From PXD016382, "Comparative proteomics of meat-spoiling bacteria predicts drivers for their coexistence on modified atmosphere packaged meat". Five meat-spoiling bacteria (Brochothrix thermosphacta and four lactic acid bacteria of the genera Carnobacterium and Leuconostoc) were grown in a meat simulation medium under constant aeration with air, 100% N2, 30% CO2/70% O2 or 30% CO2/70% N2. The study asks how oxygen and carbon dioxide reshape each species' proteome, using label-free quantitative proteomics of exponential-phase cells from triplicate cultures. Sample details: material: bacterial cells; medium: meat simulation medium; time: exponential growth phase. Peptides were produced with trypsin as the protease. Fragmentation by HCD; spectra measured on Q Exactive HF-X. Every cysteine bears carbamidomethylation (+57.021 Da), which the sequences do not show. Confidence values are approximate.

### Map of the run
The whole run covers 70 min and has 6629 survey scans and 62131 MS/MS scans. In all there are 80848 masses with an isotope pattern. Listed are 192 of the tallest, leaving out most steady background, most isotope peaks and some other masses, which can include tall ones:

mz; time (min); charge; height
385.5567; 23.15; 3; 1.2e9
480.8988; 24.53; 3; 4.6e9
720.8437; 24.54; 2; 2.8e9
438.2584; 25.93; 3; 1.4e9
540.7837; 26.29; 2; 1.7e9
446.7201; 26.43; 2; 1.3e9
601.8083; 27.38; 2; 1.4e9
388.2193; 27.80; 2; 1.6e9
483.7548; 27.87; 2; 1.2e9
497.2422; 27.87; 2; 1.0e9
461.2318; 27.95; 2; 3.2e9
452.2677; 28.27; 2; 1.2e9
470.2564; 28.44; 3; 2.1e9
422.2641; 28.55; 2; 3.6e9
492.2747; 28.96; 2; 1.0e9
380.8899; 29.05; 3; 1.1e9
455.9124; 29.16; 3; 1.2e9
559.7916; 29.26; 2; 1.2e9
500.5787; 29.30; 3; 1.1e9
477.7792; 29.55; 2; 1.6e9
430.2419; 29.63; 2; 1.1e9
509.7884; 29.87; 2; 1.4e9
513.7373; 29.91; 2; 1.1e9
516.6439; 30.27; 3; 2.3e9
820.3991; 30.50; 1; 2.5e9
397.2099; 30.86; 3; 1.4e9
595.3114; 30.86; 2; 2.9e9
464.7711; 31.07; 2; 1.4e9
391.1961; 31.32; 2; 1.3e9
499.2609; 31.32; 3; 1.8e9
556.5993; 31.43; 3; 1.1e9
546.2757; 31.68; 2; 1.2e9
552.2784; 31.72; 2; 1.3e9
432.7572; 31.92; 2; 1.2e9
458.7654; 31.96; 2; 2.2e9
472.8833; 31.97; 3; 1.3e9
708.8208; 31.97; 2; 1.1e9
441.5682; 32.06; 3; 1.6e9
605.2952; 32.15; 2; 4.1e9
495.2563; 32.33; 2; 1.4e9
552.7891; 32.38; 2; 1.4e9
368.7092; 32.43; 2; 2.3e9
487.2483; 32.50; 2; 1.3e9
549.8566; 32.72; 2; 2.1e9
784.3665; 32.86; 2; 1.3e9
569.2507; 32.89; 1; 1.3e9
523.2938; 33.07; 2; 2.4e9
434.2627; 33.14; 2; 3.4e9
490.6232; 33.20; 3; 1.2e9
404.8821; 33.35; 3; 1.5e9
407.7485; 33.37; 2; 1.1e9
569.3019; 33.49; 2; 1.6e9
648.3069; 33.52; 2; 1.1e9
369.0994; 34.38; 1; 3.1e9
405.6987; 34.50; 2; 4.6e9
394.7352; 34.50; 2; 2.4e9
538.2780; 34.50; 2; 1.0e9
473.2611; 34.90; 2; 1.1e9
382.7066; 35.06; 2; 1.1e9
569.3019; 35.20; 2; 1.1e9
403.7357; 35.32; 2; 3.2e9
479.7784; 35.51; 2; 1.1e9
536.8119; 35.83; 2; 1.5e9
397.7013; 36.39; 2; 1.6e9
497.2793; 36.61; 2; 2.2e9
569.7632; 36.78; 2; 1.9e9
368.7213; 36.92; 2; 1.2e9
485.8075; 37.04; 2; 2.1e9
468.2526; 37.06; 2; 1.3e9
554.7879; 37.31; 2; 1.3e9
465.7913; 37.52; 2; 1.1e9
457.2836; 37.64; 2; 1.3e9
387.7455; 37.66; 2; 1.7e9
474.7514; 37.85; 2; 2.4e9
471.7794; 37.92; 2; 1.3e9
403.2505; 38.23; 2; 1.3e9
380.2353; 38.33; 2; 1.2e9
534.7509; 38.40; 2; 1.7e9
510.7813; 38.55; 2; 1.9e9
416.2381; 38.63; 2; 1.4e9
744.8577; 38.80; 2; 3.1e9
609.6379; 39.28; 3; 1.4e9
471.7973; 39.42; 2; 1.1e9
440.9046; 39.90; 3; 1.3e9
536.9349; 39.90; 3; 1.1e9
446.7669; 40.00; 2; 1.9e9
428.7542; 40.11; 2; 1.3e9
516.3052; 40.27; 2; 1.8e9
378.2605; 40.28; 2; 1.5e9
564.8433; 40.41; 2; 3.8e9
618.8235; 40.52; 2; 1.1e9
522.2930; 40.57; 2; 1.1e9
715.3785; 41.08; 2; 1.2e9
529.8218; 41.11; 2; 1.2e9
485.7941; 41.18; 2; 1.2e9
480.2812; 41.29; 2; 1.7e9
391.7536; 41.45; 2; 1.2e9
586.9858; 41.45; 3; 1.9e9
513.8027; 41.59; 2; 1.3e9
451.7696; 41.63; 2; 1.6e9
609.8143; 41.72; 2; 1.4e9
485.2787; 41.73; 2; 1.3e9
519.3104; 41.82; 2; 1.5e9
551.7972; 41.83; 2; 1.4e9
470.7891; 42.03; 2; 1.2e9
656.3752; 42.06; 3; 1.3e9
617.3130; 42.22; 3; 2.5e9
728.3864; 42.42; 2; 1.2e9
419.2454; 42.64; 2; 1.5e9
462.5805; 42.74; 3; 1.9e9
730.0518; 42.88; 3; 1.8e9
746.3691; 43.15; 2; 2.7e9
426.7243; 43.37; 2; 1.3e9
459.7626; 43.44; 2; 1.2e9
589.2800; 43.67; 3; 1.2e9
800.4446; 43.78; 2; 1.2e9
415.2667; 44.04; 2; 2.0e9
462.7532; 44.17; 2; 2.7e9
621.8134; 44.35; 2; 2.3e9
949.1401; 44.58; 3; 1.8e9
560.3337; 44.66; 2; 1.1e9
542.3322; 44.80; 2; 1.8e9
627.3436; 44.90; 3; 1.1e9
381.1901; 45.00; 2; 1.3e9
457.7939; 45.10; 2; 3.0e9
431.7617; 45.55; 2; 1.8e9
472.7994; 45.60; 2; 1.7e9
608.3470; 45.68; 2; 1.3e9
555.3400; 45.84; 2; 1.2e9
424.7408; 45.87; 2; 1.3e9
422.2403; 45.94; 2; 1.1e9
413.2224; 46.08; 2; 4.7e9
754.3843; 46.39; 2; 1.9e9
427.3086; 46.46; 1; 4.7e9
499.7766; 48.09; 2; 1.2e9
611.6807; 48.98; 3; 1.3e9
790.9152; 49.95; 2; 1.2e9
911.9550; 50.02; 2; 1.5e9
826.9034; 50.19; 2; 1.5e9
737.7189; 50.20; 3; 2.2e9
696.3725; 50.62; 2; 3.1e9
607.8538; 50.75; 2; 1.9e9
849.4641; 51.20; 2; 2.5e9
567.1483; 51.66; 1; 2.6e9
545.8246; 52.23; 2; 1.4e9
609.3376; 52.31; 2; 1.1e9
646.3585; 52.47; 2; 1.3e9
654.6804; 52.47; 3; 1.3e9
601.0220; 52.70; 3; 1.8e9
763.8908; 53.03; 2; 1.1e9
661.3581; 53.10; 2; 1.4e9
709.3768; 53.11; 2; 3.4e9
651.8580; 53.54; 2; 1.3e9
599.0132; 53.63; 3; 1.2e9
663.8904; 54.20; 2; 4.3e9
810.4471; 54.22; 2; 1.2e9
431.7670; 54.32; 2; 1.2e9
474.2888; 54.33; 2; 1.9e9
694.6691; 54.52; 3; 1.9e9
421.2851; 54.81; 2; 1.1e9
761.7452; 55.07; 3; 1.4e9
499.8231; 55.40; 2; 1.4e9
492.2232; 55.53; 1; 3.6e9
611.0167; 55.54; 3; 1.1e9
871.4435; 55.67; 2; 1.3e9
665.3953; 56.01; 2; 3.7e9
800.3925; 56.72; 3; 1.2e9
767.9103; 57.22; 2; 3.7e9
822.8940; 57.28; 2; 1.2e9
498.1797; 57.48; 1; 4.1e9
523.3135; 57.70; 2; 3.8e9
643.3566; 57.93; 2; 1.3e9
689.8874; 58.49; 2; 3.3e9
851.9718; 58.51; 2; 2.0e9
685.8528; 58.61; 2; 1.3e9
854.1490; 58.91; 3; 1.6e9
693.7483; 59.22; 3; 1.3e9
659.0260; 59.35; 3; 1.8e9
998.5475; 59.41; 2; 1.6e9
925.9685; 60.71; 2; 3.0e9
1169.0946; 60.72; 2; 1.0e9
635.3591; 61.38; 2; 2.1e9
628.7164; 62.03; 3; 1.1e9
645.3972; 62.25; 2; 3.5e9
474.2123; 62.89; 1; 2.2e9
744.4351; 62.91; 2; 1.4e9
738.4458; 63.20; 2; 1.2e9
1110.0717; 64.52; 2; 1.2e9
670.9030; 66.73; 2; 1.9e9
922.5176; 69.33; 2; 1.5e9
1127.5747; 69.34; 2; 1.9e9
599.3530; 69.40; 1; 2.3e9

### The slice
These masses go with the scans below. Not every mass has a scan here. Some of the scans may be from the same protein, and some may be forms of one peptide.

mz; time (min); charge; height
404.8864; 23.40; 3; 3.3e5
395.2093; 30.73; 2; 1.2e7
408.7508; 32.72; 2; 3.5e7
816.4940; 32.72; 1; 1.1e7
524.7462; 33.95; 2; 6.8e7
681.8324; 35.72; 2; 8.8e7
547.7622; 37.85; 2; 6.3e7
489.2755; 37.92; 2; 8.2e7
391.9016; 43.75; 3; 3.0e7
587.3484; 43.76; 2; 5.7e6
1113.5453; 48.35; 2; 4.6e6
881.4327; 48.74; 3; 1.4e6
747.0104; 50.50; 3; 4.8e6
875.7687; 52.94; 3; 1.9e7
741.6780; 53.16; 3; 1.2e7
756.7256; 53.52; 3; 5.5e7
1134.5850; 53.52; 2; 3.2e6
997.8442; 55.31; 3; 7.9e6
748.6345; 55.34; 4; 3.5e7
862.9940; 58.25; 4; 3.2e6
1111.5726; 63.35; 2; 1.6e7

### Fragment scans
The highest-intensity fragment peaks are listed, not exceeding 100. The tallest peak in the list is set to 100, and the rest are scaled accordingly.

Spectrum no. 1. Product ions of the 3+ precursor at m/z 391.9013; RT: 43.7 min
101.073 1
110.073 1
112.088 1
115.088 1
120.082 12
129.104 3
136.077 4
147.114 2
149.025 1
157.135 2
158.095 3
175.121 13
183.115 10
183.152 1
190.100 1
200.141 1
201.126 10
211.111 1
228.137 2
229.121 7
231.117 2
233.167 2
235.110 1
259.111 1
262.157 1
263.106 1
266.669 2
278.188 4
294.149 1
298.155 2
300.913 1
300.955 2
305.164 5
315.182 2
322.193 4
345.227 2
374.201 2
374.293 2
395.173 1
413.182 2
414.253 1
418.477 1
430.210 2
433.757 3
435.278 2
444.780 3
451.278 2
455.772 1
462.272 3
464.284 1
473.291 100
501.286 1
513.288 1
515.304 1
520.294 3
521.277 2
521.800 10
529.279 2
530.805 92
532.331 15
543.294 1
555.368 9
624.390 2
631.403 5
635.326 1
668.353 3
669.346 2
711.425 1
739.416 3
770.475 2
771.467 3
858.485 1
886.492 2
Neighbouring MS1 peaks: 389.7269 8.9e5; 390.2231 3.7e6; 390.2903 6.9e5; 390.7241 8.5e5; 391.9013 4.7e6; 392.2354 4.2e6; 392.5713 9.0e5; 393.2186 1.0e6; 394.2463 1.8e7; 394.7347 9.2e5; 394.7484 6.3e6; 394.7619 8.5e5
Candidate peptides:
1. LDGTRVPIFR: 0.99
Source protein: Aminopeptidase (RAK27_08265, A0AAW9JPS3)
Annotation: Imm-R-NH3 (112.088) | Imm-F (120.082) | y1-NH3 (158.095) | y1 (175.121) | a2 (201.126) | b2-H2O (211.111) | b2 (229.121) | y4^2 (266.669) | y2-NH3 (305.164) | int GTR (315.182) | y2 (322.193) | int GTRV (414.253) | int DGTR (430.210) | y3 (435.278) | y7^2 (444.780) | y8-H2O^2 (464.284) | y8^2 (473.291) | y4-NH3 (515.304) | y9-H2O^2 (521.800) | y9^2 (530.805) | y4 (532.331) | b5 (543.294) | y5 (631.403) | a7 (711.425) | b7 (739.416) | y6-NH3 (770.475)

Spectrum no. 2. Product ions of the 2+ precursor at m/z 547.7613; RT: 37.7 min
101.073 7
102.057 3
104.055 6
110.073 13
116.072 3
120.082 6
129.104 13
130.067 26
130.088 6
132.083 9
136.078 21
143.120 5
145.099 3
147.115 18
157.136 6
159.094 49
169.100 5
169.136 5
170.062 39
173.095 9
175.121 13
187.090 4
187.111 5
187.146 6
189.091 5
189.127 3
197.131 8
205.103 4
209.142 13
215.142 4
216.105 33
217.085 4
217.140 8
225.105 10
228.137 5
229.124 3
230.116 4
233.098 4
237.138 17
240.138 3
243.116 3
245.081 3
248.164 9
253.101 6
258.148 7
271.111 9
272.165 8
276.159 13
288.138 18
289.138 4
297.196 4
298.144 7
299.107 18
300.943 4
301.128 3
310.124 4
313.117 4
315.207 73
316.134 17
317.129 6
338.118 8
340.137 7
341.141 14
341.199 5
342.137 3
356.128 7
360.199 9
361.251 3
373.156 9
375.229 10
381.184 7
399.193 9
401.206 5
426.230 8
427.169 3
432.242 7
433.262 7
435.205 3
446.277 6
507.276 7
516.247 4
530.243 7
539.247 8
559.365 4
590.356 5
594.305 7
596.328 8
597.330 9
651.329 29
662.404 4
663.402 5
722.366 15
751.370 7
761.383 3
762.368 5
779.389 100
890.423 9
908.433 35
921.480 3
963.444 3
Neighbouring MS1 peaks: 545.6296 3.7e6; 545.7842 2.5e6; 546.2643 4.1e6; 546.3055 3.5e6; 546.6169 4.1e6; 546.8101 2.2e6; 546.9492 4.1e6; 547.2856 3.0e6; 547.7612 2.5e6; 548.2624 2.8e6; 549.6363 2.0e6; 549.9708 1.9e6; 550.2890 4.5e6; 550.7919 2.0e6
Candidate peptides:
1. WEGAGSFNAR: 0.99
Source protein: Aminopeptidase (RAK27_08265, A0AAW9JPS3)
Annotation: Imm-E (102.057) | Imm-F (120.082) | Imm-W (159.094) | y1 (175.121) | a2 (288.138) | b2 (316.134) | y3 (360.199) | b3 (373.156) | y4 (507.276) | p-NH3^2 (539.247) | y5 (594.305) | y6 (651.329) | y7 (722.366) | y8-H2O (761.383) | y8-NH3 (762.368) | y8 (779.389) | y9-H2O (890.423) | y9 (908.433)

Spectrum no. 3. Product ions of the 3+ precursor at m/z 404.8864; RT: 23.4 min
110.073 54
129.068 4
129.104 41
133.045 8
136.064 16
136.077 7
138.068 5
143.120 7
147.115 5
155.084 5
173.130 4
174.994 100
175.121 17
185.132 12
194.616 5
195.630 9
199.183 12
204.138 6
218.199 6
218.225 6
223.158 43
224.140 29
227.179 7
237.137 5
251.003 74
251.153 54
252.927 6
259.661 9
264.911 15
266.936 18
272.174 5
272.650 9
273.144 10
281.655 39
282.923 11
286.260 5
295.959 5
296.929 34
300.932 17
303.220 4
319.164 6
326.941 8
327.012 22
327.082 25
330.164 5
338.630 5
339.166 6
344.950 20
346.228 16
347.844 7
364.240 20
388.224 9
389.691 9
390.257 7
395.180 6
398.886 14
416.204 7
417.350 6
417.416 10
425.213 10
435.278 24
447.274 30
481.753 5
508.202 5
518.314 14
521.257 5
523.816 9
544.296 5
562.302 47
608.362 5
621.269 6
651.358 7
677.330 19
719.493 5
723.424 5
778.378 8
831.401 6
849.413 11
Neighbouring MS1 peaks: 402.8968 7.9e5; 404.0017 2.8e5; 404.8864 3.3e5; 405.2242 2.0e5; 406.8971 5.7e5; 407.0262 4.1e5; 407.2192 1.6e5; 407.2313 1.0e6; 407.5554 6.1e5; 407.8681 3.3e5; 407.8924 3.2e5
Candidate peptides:
1. HLIATDN[Deamidated]GSKR: 0.99
Source protein: Aminopeptidase (RAK27_08265, A0AAW9JPS3)
Annotation: Imm-H (110.073) | y1 (175.121) | int IA (185.132) | y3^2 (195.630) | int LI-CO (199.183) | a2 (223.158) | y4^2 (224.140) | int LI (227.179) | b2 (251.153) | b5-H2O^2 (259.661) | y5-H2O^2 (272.650) | y5-NH3^2 (273.144) | y5^2 (281.655) | y2 (303.220) | y6-H2O^2 (330.164) | y6^2 (339.166) | b3-H2O (346.228) | b3 (364.240) | y7^2 (389.691) | y3 (390.257) | p-H2O^3 (398.886) | y8-H2O^2 (416.204) | y8^2 (425.213) | b4 (435.278) | y4 (447.274) | y9^2 (481.753) | b5-H2O (518.314) | y5-H2O (544.296) | y5 (562.302) | b6 (651.358) | y6 (677.330) | y7 (778.378) | y8-H2O (831.401) | y8 (849.413)

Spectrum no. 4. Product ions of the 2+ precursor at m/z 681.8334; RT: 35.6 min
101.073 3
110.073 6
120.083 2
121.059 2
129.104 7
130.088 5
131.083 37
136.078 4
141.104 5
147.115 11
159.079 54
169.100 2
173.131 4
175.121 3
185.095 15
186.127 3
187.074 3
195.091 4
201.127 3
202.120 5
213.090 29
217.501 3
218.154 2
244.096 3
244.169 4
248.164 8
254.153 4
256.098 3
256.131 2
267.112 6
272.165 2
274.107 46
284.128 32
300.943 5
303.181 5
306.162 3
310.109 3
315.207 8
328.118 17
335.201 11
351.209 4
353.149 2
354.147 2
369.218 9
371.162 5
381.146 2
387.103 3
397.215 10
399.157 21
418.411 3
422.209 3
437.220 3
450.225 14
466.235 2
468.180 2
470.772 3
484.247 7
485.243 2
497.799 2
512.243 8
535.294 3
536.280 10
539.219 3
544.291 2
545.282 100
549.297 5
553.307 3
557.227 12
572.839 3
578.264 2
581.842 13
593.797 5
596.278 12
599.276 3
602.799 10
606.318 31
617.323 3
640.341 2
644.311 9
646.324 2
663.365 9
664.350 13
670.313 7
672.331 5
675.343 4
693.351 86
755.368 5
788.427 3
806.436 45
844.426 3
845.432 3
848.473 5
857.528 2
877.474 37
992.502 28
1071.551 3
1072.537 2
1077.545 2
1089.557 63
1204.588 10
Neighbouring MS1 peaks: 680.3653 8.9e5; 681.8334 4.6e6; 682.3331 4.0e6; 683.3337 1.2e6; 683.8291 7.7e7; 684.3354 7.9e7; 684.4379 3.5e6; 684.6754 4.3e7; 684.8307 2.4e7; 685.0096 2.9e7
Candidate peptides:
1. SADPDALSGVDSTK: 0.99
Source protein: Aminopeptidase (RAK27_08265, A0AAW9JPS3)
Annotation: y1-H2O (129.104) | y1-NH3 (130.088) | a2 (131.083) | y1 (147.115) | b2 (159.079) | int LS-CO (173.131) | int DP-CO (185.095) | int AD (187.074) | int LS (201.127) | int DP (213.090) | y2 (248.164) | int ALS-H2O (254.153) | b3-H2O (256.098) | int ALS (272.165) | b3 (274.107) | int ADP (284.128) | int DPD (328.118) | b4-H2O (353.149) | b4 (371.162) | int PDAL (397.215) | int ADPD (399.157) | y4 (450.225) | b5-H2O (468.180) | int PDALS (484.247) | y11-H2O^2 (536.280) | b6-H2O (539.219) | y11^2 (545.282) | y5 (549.297) | b6 (557.227) | y12-H2O^2 (593.797) | y12^2 (602.799) | y6 (606.318) | b7 (670.313) | y7-H2O (675.343) | y7 (693.351) | y8-H2O (788.427) | y8 (806.436) | y9 (877.474) | y10 (992.502) | y11-H2O (1071.551) | y11-NH3 (1072.537) | y11 (1089.557) | y12 (1204.588)

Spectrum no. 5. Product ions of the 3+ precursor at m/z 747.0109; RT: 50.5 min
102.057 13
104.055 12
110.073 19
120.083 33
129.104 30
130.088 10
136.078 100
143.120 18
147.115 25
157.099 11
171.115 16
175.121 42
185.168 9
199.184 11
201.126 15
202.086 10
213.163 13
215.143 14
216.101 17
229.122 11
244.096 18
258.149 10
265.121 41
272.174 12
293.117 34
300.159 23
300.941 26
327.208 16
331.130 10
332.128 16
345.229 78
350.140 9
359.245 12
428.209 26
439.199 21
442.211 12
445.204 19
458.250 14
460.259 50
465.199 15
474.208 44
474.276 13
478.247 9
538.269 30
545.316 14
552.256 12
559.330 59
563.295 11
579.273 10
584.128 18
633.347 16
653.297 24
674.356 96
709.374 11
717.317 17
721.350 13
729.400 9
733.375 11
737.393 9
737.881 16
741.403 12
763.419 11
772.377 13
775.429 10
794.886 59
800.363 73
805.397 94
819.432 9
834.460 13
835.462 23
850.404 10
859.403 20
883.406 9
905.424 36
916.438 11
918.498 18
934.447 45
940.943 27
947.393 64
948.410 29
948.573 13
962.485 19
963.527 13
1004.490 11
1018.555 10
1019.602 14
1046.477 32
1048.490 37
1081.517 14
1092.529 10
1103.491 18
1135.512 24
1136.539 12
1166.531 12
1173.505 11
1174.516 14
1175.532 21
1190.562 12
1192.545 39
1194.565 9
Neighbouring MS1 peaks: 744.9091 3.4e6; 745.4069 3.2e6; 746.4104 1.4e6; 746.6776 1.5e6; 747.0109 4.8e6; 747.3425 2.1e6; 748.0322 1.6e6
Candidate peptides:
1. SDVHVDFM[Oxidation]VGSNEMDVDGIR isolated at M+1: 0.99
Source protein: Aminopeptidase (RAK27_08265, A0AAW9JPS3)
Annotation: Imm-E (102.057) | Imm-M (104.055) | Imm-H (110.073) | Imm-F (120.083) | int VG-CO (129.104) | int GI-CO (143.120) | int VG (157.099) | int GI (171.115) | y1 (175.121) | int SN (202.086) | int NE-CO (216.101) | int NE (244.096) | int SNE (331.130) | y3 (345.229) | b4 (439.199) | y4 (460.259) | b8-H2O^2 (465.199) | b8^2 (474.208) | b5 (538.269) | b10^2 (552.256) | y5 (559.330) | b6 (653.297) | y6 (674.356) | b13^2 (717.317) | a7 (772.377) | b7 (800.363) | y7 (805.397) | b8-CH4SO (883.406) | y8-H2O (916.438) | y8 (934.447) | b8 (947.393) | b9 (1046.477) | y9 (1048.490) | b10 (1103.491) | y10 (1135.512) | y11-H2O (1174.516) | y11-NH3 (1175.532) | y11 (1192.545)

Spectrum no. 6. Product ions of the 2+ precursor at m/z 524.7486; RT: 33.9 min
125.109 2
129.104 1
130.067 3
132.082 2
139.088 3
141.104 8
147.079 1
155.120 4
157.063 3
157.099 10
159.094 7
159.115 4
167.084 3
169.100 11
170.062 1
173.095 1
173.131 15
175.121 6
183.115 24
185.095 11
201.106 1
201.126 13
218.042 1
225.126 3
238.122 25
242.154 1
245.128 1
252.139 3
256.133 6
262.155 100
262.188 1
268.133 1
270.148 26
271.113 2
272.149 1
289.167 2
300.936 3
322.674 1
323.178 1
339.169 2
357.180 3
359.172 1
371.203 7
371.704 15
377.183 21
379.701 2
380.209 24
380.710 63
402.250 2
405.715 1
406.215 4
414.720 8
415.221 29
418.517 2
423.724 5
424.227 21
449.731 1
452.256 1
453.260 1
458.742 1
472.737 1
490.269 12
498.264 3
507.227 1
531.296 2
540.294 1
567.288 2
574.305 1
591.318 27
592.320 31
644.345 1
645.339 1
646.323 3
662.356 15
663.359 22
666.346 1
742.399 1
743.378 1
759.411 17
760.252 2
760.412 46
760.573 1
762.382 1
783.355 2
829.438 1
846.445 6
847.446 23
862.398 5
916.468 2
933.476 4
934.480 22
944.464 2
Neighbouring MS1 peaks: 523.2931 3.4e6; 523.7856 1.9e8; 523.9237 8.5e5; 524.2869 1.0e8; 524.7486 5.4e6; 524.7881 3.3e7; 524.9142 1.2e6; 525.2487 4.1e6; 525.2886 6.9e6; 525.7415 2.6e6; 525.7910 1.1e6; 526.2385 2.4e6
Candidate peptides:
1. WTDDEINR: 0.90
Source protein: Aminopeptidase (RAK27_08265, A0AAW9JPS3)
Annotation: Imm-W (159.094) | y1 (175.121) | y2 (289.167) | y3 (402.250) | y4 (531.296) | y5 (646.323) | y7 (862.398)

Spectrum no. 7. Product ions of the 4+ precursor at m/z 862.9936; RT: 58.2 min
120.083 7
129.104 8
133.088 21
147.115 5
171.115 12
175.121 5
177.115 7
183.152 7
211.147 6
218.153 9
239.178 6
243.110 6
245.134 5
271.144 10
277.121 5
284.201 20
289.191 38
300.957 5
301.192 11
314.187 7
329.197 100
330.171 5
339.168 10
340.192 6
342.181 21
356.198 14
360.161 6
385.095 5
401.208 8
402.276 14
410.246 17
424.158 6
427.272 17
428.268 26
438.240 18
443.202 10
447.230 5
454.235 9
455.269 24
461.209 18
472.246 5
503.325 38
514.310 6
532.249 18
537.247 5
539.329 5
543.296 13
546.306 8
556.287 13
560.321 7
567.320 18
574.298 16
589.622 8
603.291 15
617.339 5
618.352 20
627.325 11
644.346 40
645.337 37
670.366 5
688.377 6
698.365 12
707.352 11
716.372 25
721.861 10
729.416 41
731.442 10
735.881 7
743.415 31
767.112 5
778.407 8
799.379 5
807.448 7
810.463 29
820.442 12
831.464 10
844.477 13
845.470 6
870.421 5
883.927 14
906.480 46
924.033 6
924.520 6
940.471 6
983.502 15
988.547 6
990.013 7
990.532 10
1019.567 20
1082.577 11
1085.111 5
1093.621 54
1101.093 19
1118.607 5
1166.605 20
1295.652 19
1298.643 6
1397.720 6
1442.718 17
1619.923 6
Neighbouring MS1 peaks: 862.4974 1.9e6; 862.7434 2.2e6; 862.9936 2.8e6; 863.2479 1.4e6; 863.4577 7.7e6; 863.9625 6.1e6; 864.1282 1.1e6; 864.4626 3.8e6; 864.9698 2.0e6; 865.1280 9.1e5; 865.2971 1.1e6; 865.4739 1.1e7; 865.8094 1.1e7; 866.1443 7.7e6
Candidate peptides: unknown

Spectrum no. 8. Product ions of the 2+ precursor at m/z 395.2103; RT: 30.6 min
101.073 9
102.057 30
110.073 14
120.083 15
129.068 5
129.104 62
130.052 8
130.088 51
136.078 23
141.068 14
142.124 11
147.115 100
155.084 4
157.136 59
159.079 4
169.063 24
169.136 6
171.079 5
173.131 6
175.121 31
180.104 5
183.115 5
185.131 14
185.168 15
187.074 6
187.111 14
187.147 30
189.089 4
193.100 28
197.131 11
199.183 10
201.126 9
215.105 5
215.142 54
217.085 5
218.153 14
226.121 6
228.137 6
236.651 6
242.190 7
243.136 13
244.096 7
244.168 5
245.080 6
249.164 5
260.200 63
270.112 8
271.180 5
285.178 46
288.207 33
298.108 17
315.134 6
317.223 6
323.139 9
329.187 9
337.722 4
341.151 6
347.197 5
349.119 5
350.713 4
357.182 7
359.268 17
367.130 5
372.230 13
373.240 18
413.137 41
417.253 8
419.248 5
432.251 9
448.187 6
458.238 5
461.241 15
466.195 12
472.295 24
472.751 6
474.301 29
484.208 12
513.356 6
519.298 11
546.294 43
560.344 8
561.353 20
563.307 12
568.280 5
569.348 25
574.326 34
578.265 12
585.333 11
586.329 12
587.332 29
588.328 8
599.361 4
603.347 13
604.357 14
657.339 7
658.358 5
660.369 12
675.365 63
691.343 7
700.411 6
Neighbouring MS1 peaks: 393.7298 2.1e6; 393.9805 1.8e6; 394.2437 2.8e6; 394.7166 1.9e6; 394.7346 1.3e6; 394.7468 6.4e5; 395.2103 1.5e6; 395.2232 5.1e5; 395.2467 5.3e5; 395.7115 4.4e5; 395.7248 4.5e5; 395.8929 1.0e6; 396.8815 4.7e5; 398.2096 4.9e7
Candidate peptides:
1. EGEDVLK: 0.99
Source protein: Aminopeptidase (RAK27_08265, A0AAW9JPS3)
Annotation: a1 (102.057) | y1-H2O (129.104) | y1-NH3 (130.088) | y1 (147.115) | a2 (159.079) | b2-H2O (169.063) | b2 (187.074) | y2-H2O (242.190) | y2 (260.200) | b3-H2O (298.108) | y3 (359.268) | b4-H2O (413.137) | y4 (474.301) | y5-H2O (585.333) | y5 (603.347) | y6 (660.369)

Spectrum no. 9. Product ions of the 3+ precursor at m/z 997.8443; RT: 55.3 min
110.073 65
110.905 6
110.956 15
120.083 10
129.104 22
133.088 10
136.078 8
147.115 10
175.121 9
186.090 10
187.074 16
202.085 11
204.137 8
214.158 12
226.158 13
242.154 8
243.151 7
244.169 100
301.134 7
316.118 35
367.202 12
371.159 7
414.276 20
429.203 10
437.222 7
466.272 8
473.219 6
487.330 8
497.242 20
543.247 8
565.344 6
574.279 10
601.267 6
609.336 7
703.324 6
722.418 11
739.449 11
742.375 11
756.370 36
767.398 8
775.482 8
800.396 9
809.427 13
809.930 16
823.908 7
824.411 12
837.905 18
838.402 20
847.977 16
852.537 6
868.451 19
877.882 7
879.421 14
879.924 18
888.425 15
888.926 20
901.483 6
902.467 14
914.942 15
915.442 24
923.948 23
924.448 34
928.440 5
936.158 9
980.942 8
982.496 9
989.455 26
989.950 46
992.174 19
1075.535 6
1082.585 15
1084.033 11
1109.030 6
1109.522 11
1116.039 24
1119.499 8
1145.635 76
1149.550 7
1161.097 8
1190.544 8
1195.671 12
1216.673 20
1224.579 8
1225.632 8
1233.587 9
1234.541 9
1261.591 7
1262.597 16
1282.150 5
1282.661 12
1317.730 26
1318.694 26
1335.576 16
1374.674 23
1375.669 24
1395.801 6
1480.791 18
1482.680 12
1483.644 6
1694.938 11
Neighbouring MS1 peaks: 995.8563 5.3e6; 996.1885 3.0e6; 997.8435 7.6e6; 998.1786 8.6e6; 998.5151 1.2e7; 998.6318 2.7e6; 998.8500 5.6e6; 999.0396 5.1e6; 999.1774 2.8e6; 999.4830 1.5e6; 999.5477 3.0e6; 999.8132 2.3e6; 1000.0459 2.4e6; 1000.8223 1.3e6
Candidate peptides:
1. ADELNKEQFDALHYTAPGTDFTIGLPK: 0.99
Source protein: Aminopeptidase (RAK27_08265, A0AAW9JPS3)
Annotation: Imm-H (110.073) | Imm-F (120.083) | y1-H2O (129.104) | Imm-Y (136.078) | y1 (147.115) | b2 (187.074) | y2-H2O (226.158) | int NK (243.151) | y2 (244.169) | int HY (301.134) | b3 (316.118) | int PGTD (371.159) | y4 (414.276) | b4 (429.203) | int DALH (437.222) | int HYTA (473.219) | b5 (543.247) | b13^2 (756.370) | y7 (775.482) | b7 (800.396) | y15^2 (809.427) | y15^2 M+1 (809.930) | b14^2 (837.905) | b14^2 M+1 (838.402) | b15-H2O^2 (879.421) | b15-NH3^2 (879.924) | b15^2 (888.425) | b15^2 M+1 (888.926) | y17^2 (901.483) | b16-H2O^2 (914.942) | b16-NH3^2 (915.442) | b16^2 (923.948) | b16^2 M+1 (924.448) | b8 (928.440) | p-NH3^3 (992.174) | b20^2 (1109.030) | b20^2 M+1 (1109.522) | y11 (1145.635) | y21^2 (1161.097) | b10 (1190.544) | y12 (1216.673) | b22-NH3^2 (1224.579) | a11 (1233.587) | b11 (1261.591) | y23^2 (1282.150) | y23^2 M+1 (1282.661) | y13 (1317.730) | b12 (1374.674) | b12 M+1 (1375.669) | y14 (1480.791)

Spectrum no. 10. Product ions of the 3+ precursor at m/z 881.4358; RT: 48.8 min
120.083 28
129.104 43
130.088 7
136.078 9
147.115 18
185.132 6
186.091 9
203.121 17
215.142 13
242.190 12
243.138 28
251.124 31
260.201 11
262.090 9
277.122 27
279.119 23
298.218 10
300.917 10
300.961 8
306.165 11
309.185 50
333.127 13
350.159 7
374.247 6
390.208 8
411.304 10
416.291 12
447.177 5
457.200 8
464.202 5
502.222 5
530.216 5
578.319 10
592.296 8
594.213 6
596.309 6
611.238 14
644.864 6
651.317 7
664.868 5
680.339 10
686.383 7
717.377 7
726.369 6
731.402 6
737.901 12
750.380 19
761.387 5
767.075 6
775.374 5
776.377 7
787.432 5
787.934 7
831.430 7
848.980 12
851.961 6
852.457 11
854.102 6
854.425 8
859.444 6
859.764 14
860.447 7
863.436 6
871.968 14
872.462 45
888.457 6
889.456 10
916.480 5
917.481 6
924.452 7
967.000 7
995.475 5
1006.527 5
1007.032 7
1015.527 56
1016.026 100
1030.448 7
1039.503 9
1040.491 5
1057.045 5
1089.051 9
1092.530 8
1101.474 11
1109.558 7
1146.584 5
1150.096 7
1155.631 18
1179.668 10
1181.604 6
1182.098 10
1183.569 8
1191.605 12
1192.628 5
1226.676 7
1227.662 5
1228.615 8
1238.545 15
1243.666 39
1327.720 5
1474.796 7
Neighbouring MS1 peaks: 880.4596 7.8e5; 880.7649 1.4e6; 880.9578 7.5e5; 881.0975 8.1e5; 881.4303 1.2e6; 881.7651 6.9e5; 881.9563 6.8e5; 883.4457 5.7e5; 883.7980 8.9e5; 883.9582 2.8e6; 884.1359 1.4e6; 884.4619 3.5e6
Candidate peptides:
1. FMANM[Oxidation]PTEEVFTAPDANRADGVIK isolated at M+2: 0.99
Source protein: Aminopeptidase (RAK27_08265, A0AAW9JPS3)
Annotation: Imm-F (120.083) | y1-H2O (129.104) | y1-NH3 (130.088) | y1 (147.115) | y2-H2O (242.190) | a2 (251.124) | y2 (260.201) | b2 (279.119) | int ANM[Oxidation] (333.127) | b3 (350.159) | y4 (416.291) | b4-NH3 (447.177) | int PTEE (457.200) | b4 (464.202) | y11^2 (578.319) | b5-NH3 (594.213) | b5 (611.238) | y14^2 (737.901) | y15^2 (787.432) | y15^2 M+1 (787.934) | y16^2 (851.961) | y16^2 M+1 (852.457) | y17^2 (916.480) | y18^2 (967.000) | y19-H2O^2 (1006.527) | y19-H2O^2 M+1 (1007.032) | y19^2 (1015.527) | y19^2 M+1 (1016.026) | y20-CH4SO^2 (1057.045) | y20^2 (1089.051) | y11 (1155.631) | y12 (1226.676) | y13 (1327.720) | y14 (1474.796)

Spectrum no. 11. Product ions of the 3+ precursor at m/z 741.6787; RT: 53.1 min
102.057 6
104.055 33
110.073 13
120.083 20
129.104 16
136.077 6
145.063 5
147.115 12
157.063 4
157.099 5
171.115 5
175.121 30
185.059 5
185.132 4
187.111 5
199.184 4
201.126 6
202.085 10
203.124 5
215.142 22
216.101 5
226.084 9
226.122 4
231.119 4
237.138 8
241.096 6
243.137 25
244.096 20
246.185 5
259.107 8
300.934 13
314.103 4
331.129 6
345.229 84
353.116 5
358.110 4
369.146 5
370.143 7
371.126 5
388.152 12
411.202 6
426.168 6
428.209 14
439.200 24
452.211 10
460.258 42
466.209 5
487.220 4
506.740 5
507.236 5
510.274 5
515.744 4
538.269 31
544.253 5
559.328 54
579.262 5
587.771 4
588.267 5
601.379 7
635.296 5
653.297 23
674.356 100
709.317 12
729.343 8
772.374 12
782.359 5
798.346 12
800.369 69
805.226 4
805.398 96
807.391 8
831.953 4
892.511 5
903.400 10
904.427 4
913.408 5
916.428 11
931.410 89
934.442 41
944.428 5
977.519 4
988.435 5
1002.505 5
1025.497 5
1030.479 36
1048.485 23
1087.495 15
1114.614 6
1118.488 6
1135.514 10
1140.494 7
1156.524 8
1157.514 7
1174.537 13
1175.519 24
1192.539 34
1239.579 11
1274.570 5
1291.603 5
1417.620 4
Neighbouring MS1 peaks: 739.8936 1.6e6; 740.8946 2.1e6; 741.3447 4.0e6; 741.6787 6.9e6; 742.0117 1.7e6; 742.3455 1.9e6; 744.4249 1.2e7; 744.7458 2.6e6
Candidate peptides:
1. SDVHVDFMVGSNEMDVDGIR isolated at M+1: 0.99
Source protein: Aminopeptidase (RAK27_08265, A0AAW9JPS3)
Annotation: Imm-E (102.057) | Imm-M (104.055) | Imm-H (110.073) | Imm-F (120.083) | int VG-CO (129.104) | int GS (145.063) | int VG (157.099) | int GI (171.115) | y1 (175.121) | b2-H2O (185.059) | int SN (202.085) | int MV-CO (203.124) | int NE-CO (216.101) | int NE-H2O (226.084) | int MV (231.119) | int VH (237.138) | int GSN-H2O (241.096) | int NE (244.096) | int GSN (259.107) | int SNE (331.129) | y3 (345.229) | int GSNE (388.152) | a4 (411.202) | b4 (439.200) | y4 (460.258) | b8^2 (466.209) | b9-H2O^2 (506.740) | a5 (510.274) | b9^2 (515.744) | b5 (538.269) | b10^2 (544.253) | y5 (559.328) | b11^2 (587.771) | y11-NH3^2 (588.267) | b6 (653.297) | y6 (674.356) | b13^2 (709.317) | a7 (772.374) | b7-H2O (782.359) | b7 (800.369) | y7 (805.398) | b8-H2O (913.408) | y8-H2O (916.428) | b8 (931.410) | y8 (934.442) | b9 (1030.479) | y9 (1048.485) | b10 (1087.495) | y10-NH3 (1118.488) | y10 (1135.514) | b11-H2O (1156.524) | b11 (1174.537) | y11-NH3 (1175.519) | y11 (1192.539) | y12 (1291.603) | b13 (1417.620)

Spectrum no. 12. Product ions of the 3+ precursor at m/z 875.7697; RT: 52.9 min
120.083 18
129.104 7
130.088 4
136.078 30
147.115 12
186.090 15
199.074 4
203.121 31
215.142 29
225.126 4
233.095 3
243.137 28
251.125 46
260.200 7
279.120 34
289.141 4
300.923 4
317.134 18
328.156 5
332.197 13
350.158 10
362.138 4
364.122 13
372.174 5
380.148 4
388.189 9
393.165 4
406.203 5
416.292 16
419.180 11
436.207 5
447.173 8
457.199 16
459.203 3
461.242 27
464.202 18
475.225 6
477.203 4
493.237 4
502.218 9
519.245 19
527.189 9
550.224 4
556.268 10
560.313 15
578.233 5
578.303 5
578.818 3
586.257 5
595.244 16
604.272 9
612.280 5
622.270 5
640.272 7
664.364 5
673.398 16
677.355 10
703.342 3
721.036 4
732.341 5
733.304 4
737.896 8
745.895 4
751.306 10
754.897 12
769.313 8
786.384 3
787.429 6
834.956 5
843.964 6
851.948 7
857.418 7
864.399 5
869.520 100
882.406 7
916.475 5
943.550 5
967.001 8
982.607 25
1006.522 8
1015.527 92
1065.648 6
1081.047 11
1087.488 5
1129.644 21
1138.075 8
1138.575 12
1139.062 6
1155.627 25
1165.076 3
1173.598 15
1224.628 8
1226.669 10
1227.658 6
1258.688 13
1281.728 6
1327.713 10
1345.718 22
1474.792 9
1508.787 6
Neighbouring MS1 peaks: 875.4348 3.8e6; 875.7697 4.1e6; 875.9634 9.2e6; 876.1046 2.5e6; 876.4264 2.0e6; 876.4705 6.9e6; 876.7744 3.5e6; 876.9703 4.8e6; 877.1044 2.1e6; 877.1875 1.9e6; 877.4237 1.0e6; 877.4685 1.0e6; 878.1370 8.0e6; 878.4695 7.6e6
Candidate peptides:
1. FMANMPTEEVFTAPDANRADGVIK isolated at M+1: 0.99
Source protein: Aminopeptidase (RAK27_08265, A0AAW9JPS3)
Annotation: Imm-F (120.083) | y1-H2O (129.104) | y1-NH3 (130.088) | y1 (147.115) | a2 (251.125) | y2 (260.200) | b2 (279.120) | int MAN (317.134) | int PTE (328.156) | b3 (350.158) | y4 (416.292) | a4 (436.207) | b4-NH3 (447.173) | int PTEE (457.199) | b4 (464.202) | int PTEEV (556.268) | b5 (595.244) | y13^2 (664.364) | int PTEEVF (703.342) | y14^2 (737.896) | y15^2 (787.429) | y16^2 (851.948) | y17^2 (916.475) | y9 (943.550) | y18^2 (967.001) | y19-H2O^2 (1006.522) | y19^2 (1015.527) | y20^2 (1081.047) | y21^2 (1138.075) | y21^2 M+1 (1138.575) | y11 (1155.627) | y22-NH3^2 (1165.076) | y22^2 (1173.598) | y12 (1226.669) | y13 (1327.713) | y14 (1474.792)

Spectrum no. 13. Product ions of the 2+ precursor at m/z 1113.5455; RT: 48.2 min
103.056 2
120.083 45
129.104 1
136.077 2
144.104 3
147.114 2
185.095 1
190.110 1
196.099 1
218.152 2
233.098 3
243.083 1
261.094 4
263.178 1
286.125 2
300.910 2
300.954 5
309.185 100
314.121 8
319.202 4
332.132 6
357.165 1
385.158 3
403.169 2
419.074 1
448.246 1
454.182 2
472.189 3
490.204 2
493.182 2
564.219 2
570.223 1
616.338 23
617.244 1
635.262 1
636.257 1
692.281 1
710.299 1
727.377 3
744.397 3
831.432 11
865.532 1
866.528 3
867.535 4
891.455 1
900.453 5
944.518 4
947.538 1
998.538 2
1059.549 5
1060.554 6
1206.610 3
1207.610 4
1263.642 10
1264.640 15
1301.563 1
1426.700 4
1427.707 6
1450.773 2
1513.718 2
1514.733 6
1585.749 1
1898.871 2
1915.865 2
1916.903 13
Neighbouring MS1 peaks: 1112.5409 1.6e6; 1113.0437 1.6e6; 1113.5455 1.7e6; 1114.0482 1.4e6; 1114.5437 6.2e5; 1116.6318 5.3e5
Candidate peptides: none found

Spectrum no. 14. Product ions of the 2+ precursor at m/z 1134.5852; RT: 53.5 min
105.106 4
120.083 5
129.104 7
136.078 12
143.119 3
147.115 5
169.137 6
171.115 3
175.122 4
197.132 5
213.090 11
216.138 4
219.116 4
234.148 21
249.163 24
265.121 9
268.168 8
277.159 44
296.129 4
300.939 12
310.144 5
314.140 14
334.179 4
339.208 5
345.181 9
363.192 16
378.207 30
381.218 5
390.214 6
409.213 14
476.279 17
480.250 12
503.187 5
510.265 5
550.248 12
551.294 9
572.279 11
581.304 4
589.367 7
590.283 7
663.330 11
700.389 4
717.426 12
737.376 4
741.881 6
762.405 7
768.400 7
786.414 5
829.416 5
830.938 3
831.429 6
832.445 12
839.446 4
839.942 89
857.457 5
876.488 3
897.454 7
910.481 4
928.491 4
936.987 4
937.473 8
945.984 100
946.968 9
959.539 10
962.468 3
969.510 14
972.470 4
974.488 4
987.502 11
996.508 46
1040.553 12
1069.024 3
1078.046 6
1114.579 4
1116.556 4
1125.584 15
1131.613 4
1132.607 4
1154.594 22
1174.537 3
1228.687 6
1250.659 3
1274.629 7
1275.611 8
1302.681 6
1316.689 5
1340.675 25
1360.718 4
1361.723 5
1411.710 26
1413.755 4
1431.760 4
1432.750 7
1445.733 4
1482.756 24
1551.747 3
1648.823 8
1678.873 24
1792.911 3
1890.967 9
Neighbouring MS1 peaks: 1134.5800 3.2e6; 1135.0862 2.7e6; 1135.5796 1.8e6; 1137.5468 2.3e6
Candidate peptides:
1. IYTPDPVAAWNAHDQLLESK: 0.99
Source protein: Aminopeptidase (RAK27_08265, A0AAW9JPS3)
Annotation: y1-H2O (129.104) | Imm-Y (136.078) | int VA-CO (143.119) | y1 (147.115) | int PV-CO (169.137) | int VA (171.115) | int PV (197.132) | int PD (213.090) | y2-H2O (216.138) | y2 (234.148) | a2 (249.163) | int YT (265.121) | int PVA (268.168) | b2 (277.159) | int TPD-H2O (296.129) | int PDP (310.144) | int TPD (314.140) | int PVAA (339.208) | y3-H2O (345.181) | y3 (363.192) | b3 (378.207) | int PDPV (409.213) | y4 (476.279) | int PDPVA (480.250) | int PDPVAA (551.294) | b5-H2O (572.279) | y5 (589.367) | b5 (590.283) | y6-NH3 (700.389) | y6 (717.426) | y13^2 (741.881) | b7-H2O (768.400) | b7 (786.414) | y15-H2O^2 (830.938) | y15-NH3^2 (831.429) | y7 (832.445) | b8-H2O (839.446) | y15^2 (839.942) | b8 (857.457) | y16^2 (897.454) | b9-H2O (910.481) | b9 (928.491) | y17-H2O^2 (936.987) | y17-NH3^2 (937.473) | y17^2 (945.984) | y8 (969.510) | y18-H2O^2 (987.502) | y18^2 (996.508) | y9 (1040.553) | y19-H2O^2 (1069.024) | y19^2 (1078.046) | b10 (1114.579) | p-H2O^2 (1125.584) | y10 (1154.594) | y11 (1340.675) | y12 (1411.710) | y13 (1482.756) | b14 (1551.747) | y15 (1678.873) | b16 (1792.911) | y17 (1890.967)

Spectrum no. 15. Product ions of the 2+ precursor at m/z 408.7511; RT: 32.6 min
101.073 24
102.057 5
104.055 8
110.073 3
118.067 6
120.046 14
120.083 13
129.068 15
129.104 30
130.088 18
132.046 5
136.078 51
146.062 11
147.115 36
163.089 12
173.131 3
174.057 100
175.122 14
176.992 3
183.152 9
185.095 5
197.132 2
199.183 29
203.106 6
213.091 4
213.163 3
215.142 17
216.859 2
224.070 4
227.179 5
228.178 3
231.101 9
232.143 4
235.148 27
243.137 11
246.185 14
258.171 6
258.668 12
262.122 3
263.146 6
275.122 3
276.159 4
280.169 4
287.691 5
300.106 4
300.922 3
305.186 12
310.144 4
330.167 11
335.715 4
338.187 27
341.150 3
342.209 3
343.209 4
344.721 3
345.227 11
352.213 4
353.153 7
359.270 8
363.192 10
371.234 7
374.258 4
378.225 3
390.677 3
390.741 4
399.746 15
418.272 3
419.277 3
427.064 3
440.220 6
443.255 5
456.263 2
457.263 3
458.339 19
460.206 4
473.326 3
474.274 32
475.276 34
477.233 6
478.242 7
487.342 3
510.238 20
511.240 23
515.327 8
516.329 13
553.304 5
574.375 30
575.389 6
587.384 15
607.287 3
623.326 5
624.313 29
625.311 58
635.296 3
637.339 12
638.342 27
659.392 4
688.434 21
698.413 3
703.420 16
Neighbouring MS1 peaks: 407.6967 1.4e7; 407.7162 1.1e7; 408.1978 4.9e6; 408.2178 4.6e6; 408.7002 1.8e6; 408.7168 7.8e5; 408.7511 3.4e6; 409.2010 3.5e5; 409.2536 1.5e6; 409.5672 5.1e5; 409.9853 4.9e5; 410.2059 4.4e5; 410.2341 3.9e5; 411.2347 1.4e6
Candidate peptides:
1. GATEVIVK: 0.99
Source protein: Aminopeptidase (RAK27_08265, A0AAW9JPS3)
Annotation: a2 (101.073) | Imm-E (102.057) | b2 (129.068) | y1-H2O (129.104) | y1-NH3 (130.088) | y1 (147.115) | y2 (246.185) | y6-H2O^2 (335.715) | b4-H2O (341.150) | y6^2 (344.721) | y3 (359.270) | y7-H2O^2 (371.234) | p-H2O^2 (399.746) | b5-H2O (440.220) | y4 (458.339) | b6-H2O (553.304) | y5 (587.384) | y6 (688.434)

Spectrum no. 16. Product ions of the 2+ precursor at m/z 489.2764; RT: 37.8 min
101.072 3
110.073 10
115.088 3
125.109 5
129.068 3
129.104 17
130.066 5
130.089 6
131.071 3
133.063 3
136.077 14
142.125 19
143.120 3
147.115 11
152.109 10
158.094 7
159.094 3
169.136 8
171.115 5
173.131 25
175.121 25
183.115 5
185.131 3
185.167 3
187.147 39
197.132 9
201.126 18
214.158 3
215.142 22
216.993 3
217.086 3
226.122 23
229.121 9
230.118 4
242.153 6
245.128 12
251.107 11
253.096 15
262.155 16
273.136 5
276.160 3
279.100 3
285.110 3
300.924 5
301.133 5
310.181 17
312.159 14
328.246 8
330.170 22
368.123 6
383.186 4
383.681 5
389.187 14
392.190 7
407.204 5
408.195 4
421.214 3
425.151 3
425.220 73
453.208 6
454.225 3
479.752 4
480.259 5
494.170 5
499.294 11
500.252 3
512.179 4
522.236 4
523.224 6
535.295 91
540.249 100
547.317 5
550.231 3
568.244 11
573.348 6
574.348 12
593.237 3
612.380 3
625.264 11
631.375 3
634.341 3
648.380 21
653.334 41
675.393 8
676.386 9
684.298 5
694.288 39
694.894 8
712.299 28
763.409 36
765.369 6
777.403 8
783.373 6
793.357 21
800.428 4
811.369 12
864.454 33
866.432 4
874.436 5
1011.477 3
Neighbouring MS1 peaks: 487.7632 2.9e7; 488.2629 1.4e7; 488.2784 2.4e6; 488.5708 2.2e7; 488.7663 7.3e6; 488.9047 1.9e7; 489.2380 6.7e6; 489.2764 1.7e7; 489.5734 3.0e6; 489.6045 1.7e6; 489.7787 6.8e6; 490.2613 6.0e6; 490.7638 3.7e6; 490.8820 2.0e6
Candidate peptides:
1. LTDIPQYK: 0.99
Source protein: Aminopeptidase (RAK27_08265, A0AAW9JPS3)
Annotation: Imm-Q (101.072) | y1-H2O (129.104) | y1-NH3 (130.089) | Imm-Y (136.077) | y1 (147.115) | a2 (187.147) | b2-H2O (197.132) | b2 (215.142) | y2 (310.181) | b3-H2O (312.159) | b3 (330.170) | int PQY (389.187) | y3-NH3 (421.214) | y4 (535.295) | y5 (648.380) | y6 (763.409) | y7 (864.454)

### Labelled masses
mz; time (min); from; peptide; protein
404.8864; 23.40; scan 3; HLIATDN[Deamidated]GSKR; Aminopeptidase (A0AAW9JPS3)
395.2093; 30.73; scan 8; EGEDVLK; Aminopeptidase (A0AAW9JPS3)
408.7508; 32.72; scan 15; GATEVIVK; Aminopeptidase (A0AAW9JPS3)
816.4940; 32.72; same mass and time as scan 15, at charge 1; GATEVIVK; Aminopeptidase (A0AAW9JPS3)
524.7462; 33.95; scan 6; WTDDEINR; Aminopeptidase (A0AAW9JPS3)
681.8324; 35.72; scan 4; SADPDALSGVDSTK; Aminopeptidase (A0AAW9JPS3)
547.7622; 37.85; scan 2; WEGAGSFNAR; Aminopeptidase (A0AAW9JPS3)
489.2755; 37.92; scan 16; LTDIPQYK; Aminopeptidase (A0AAW9JPS3)
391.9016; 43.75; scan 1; LDGTRVPIFR; Aminopeptidase (A0AAW9JPS3)
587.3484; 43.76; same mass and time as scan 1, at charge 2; LDGTRVPIFR; Aminopeptidase (A0AAW9JPS3)
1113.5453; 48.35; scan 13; not assigned; -
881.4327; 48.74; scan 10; FMANM[Oxidation]PTEEVFTAPDANRADGVIK isolated at M+2; Aminopeptidase (A0AAW9JPS3)
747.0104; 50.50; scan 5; SDVHVDFM[Oxidation]VGSNEMDVDGIR isolated at M+1; Aminopeptidase (A0AAW9JPS3)
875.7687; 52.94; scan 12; FMANMPTEEVFTAPDANRADGVIK isolated at M+1; Aminopeptidase (A0AAW9JPS3)
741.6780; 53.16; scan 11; SDVHVDFMVGSNEMDVDGIR isolated at M+1; Aminopeptidase (A0AAW9JPS3)
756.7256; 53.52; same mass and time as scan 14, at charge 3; IYTPDPVAAWNAHDQLLESK; Aminopeptidase (A0AAW9JPS3)
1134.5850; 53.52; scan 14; IYTPDPVAAWNAHDQLLESK; Aminopeptidase (A0AAW9JPS3)
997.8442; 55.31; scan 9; ADELNKEQFDALHYTAPGTDFTIGLPK; Aminopeptidase (A0AAW9JPS3)
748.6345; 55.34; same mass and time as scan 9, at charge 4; ADELNKEQFDALHYTAPGTDFTIGLPK; Aminopeptidase (A0AAW9JPS3)
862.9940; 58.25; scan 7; not assigned; -
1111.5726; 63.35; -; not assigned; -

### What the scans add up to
- Scans 1, 2, 3, 4, 5, 6, 8, 9, 10, 11, 12, 14, 15 and 16: 12 peptides of Aminopeptidase (RAK27_08265, A0AAW9JPS3). These scans cover residues 53-68, 79-86, 105-118, 182-228, 232-241, 245-268, 299-316 and 378-407 of its 412 residues.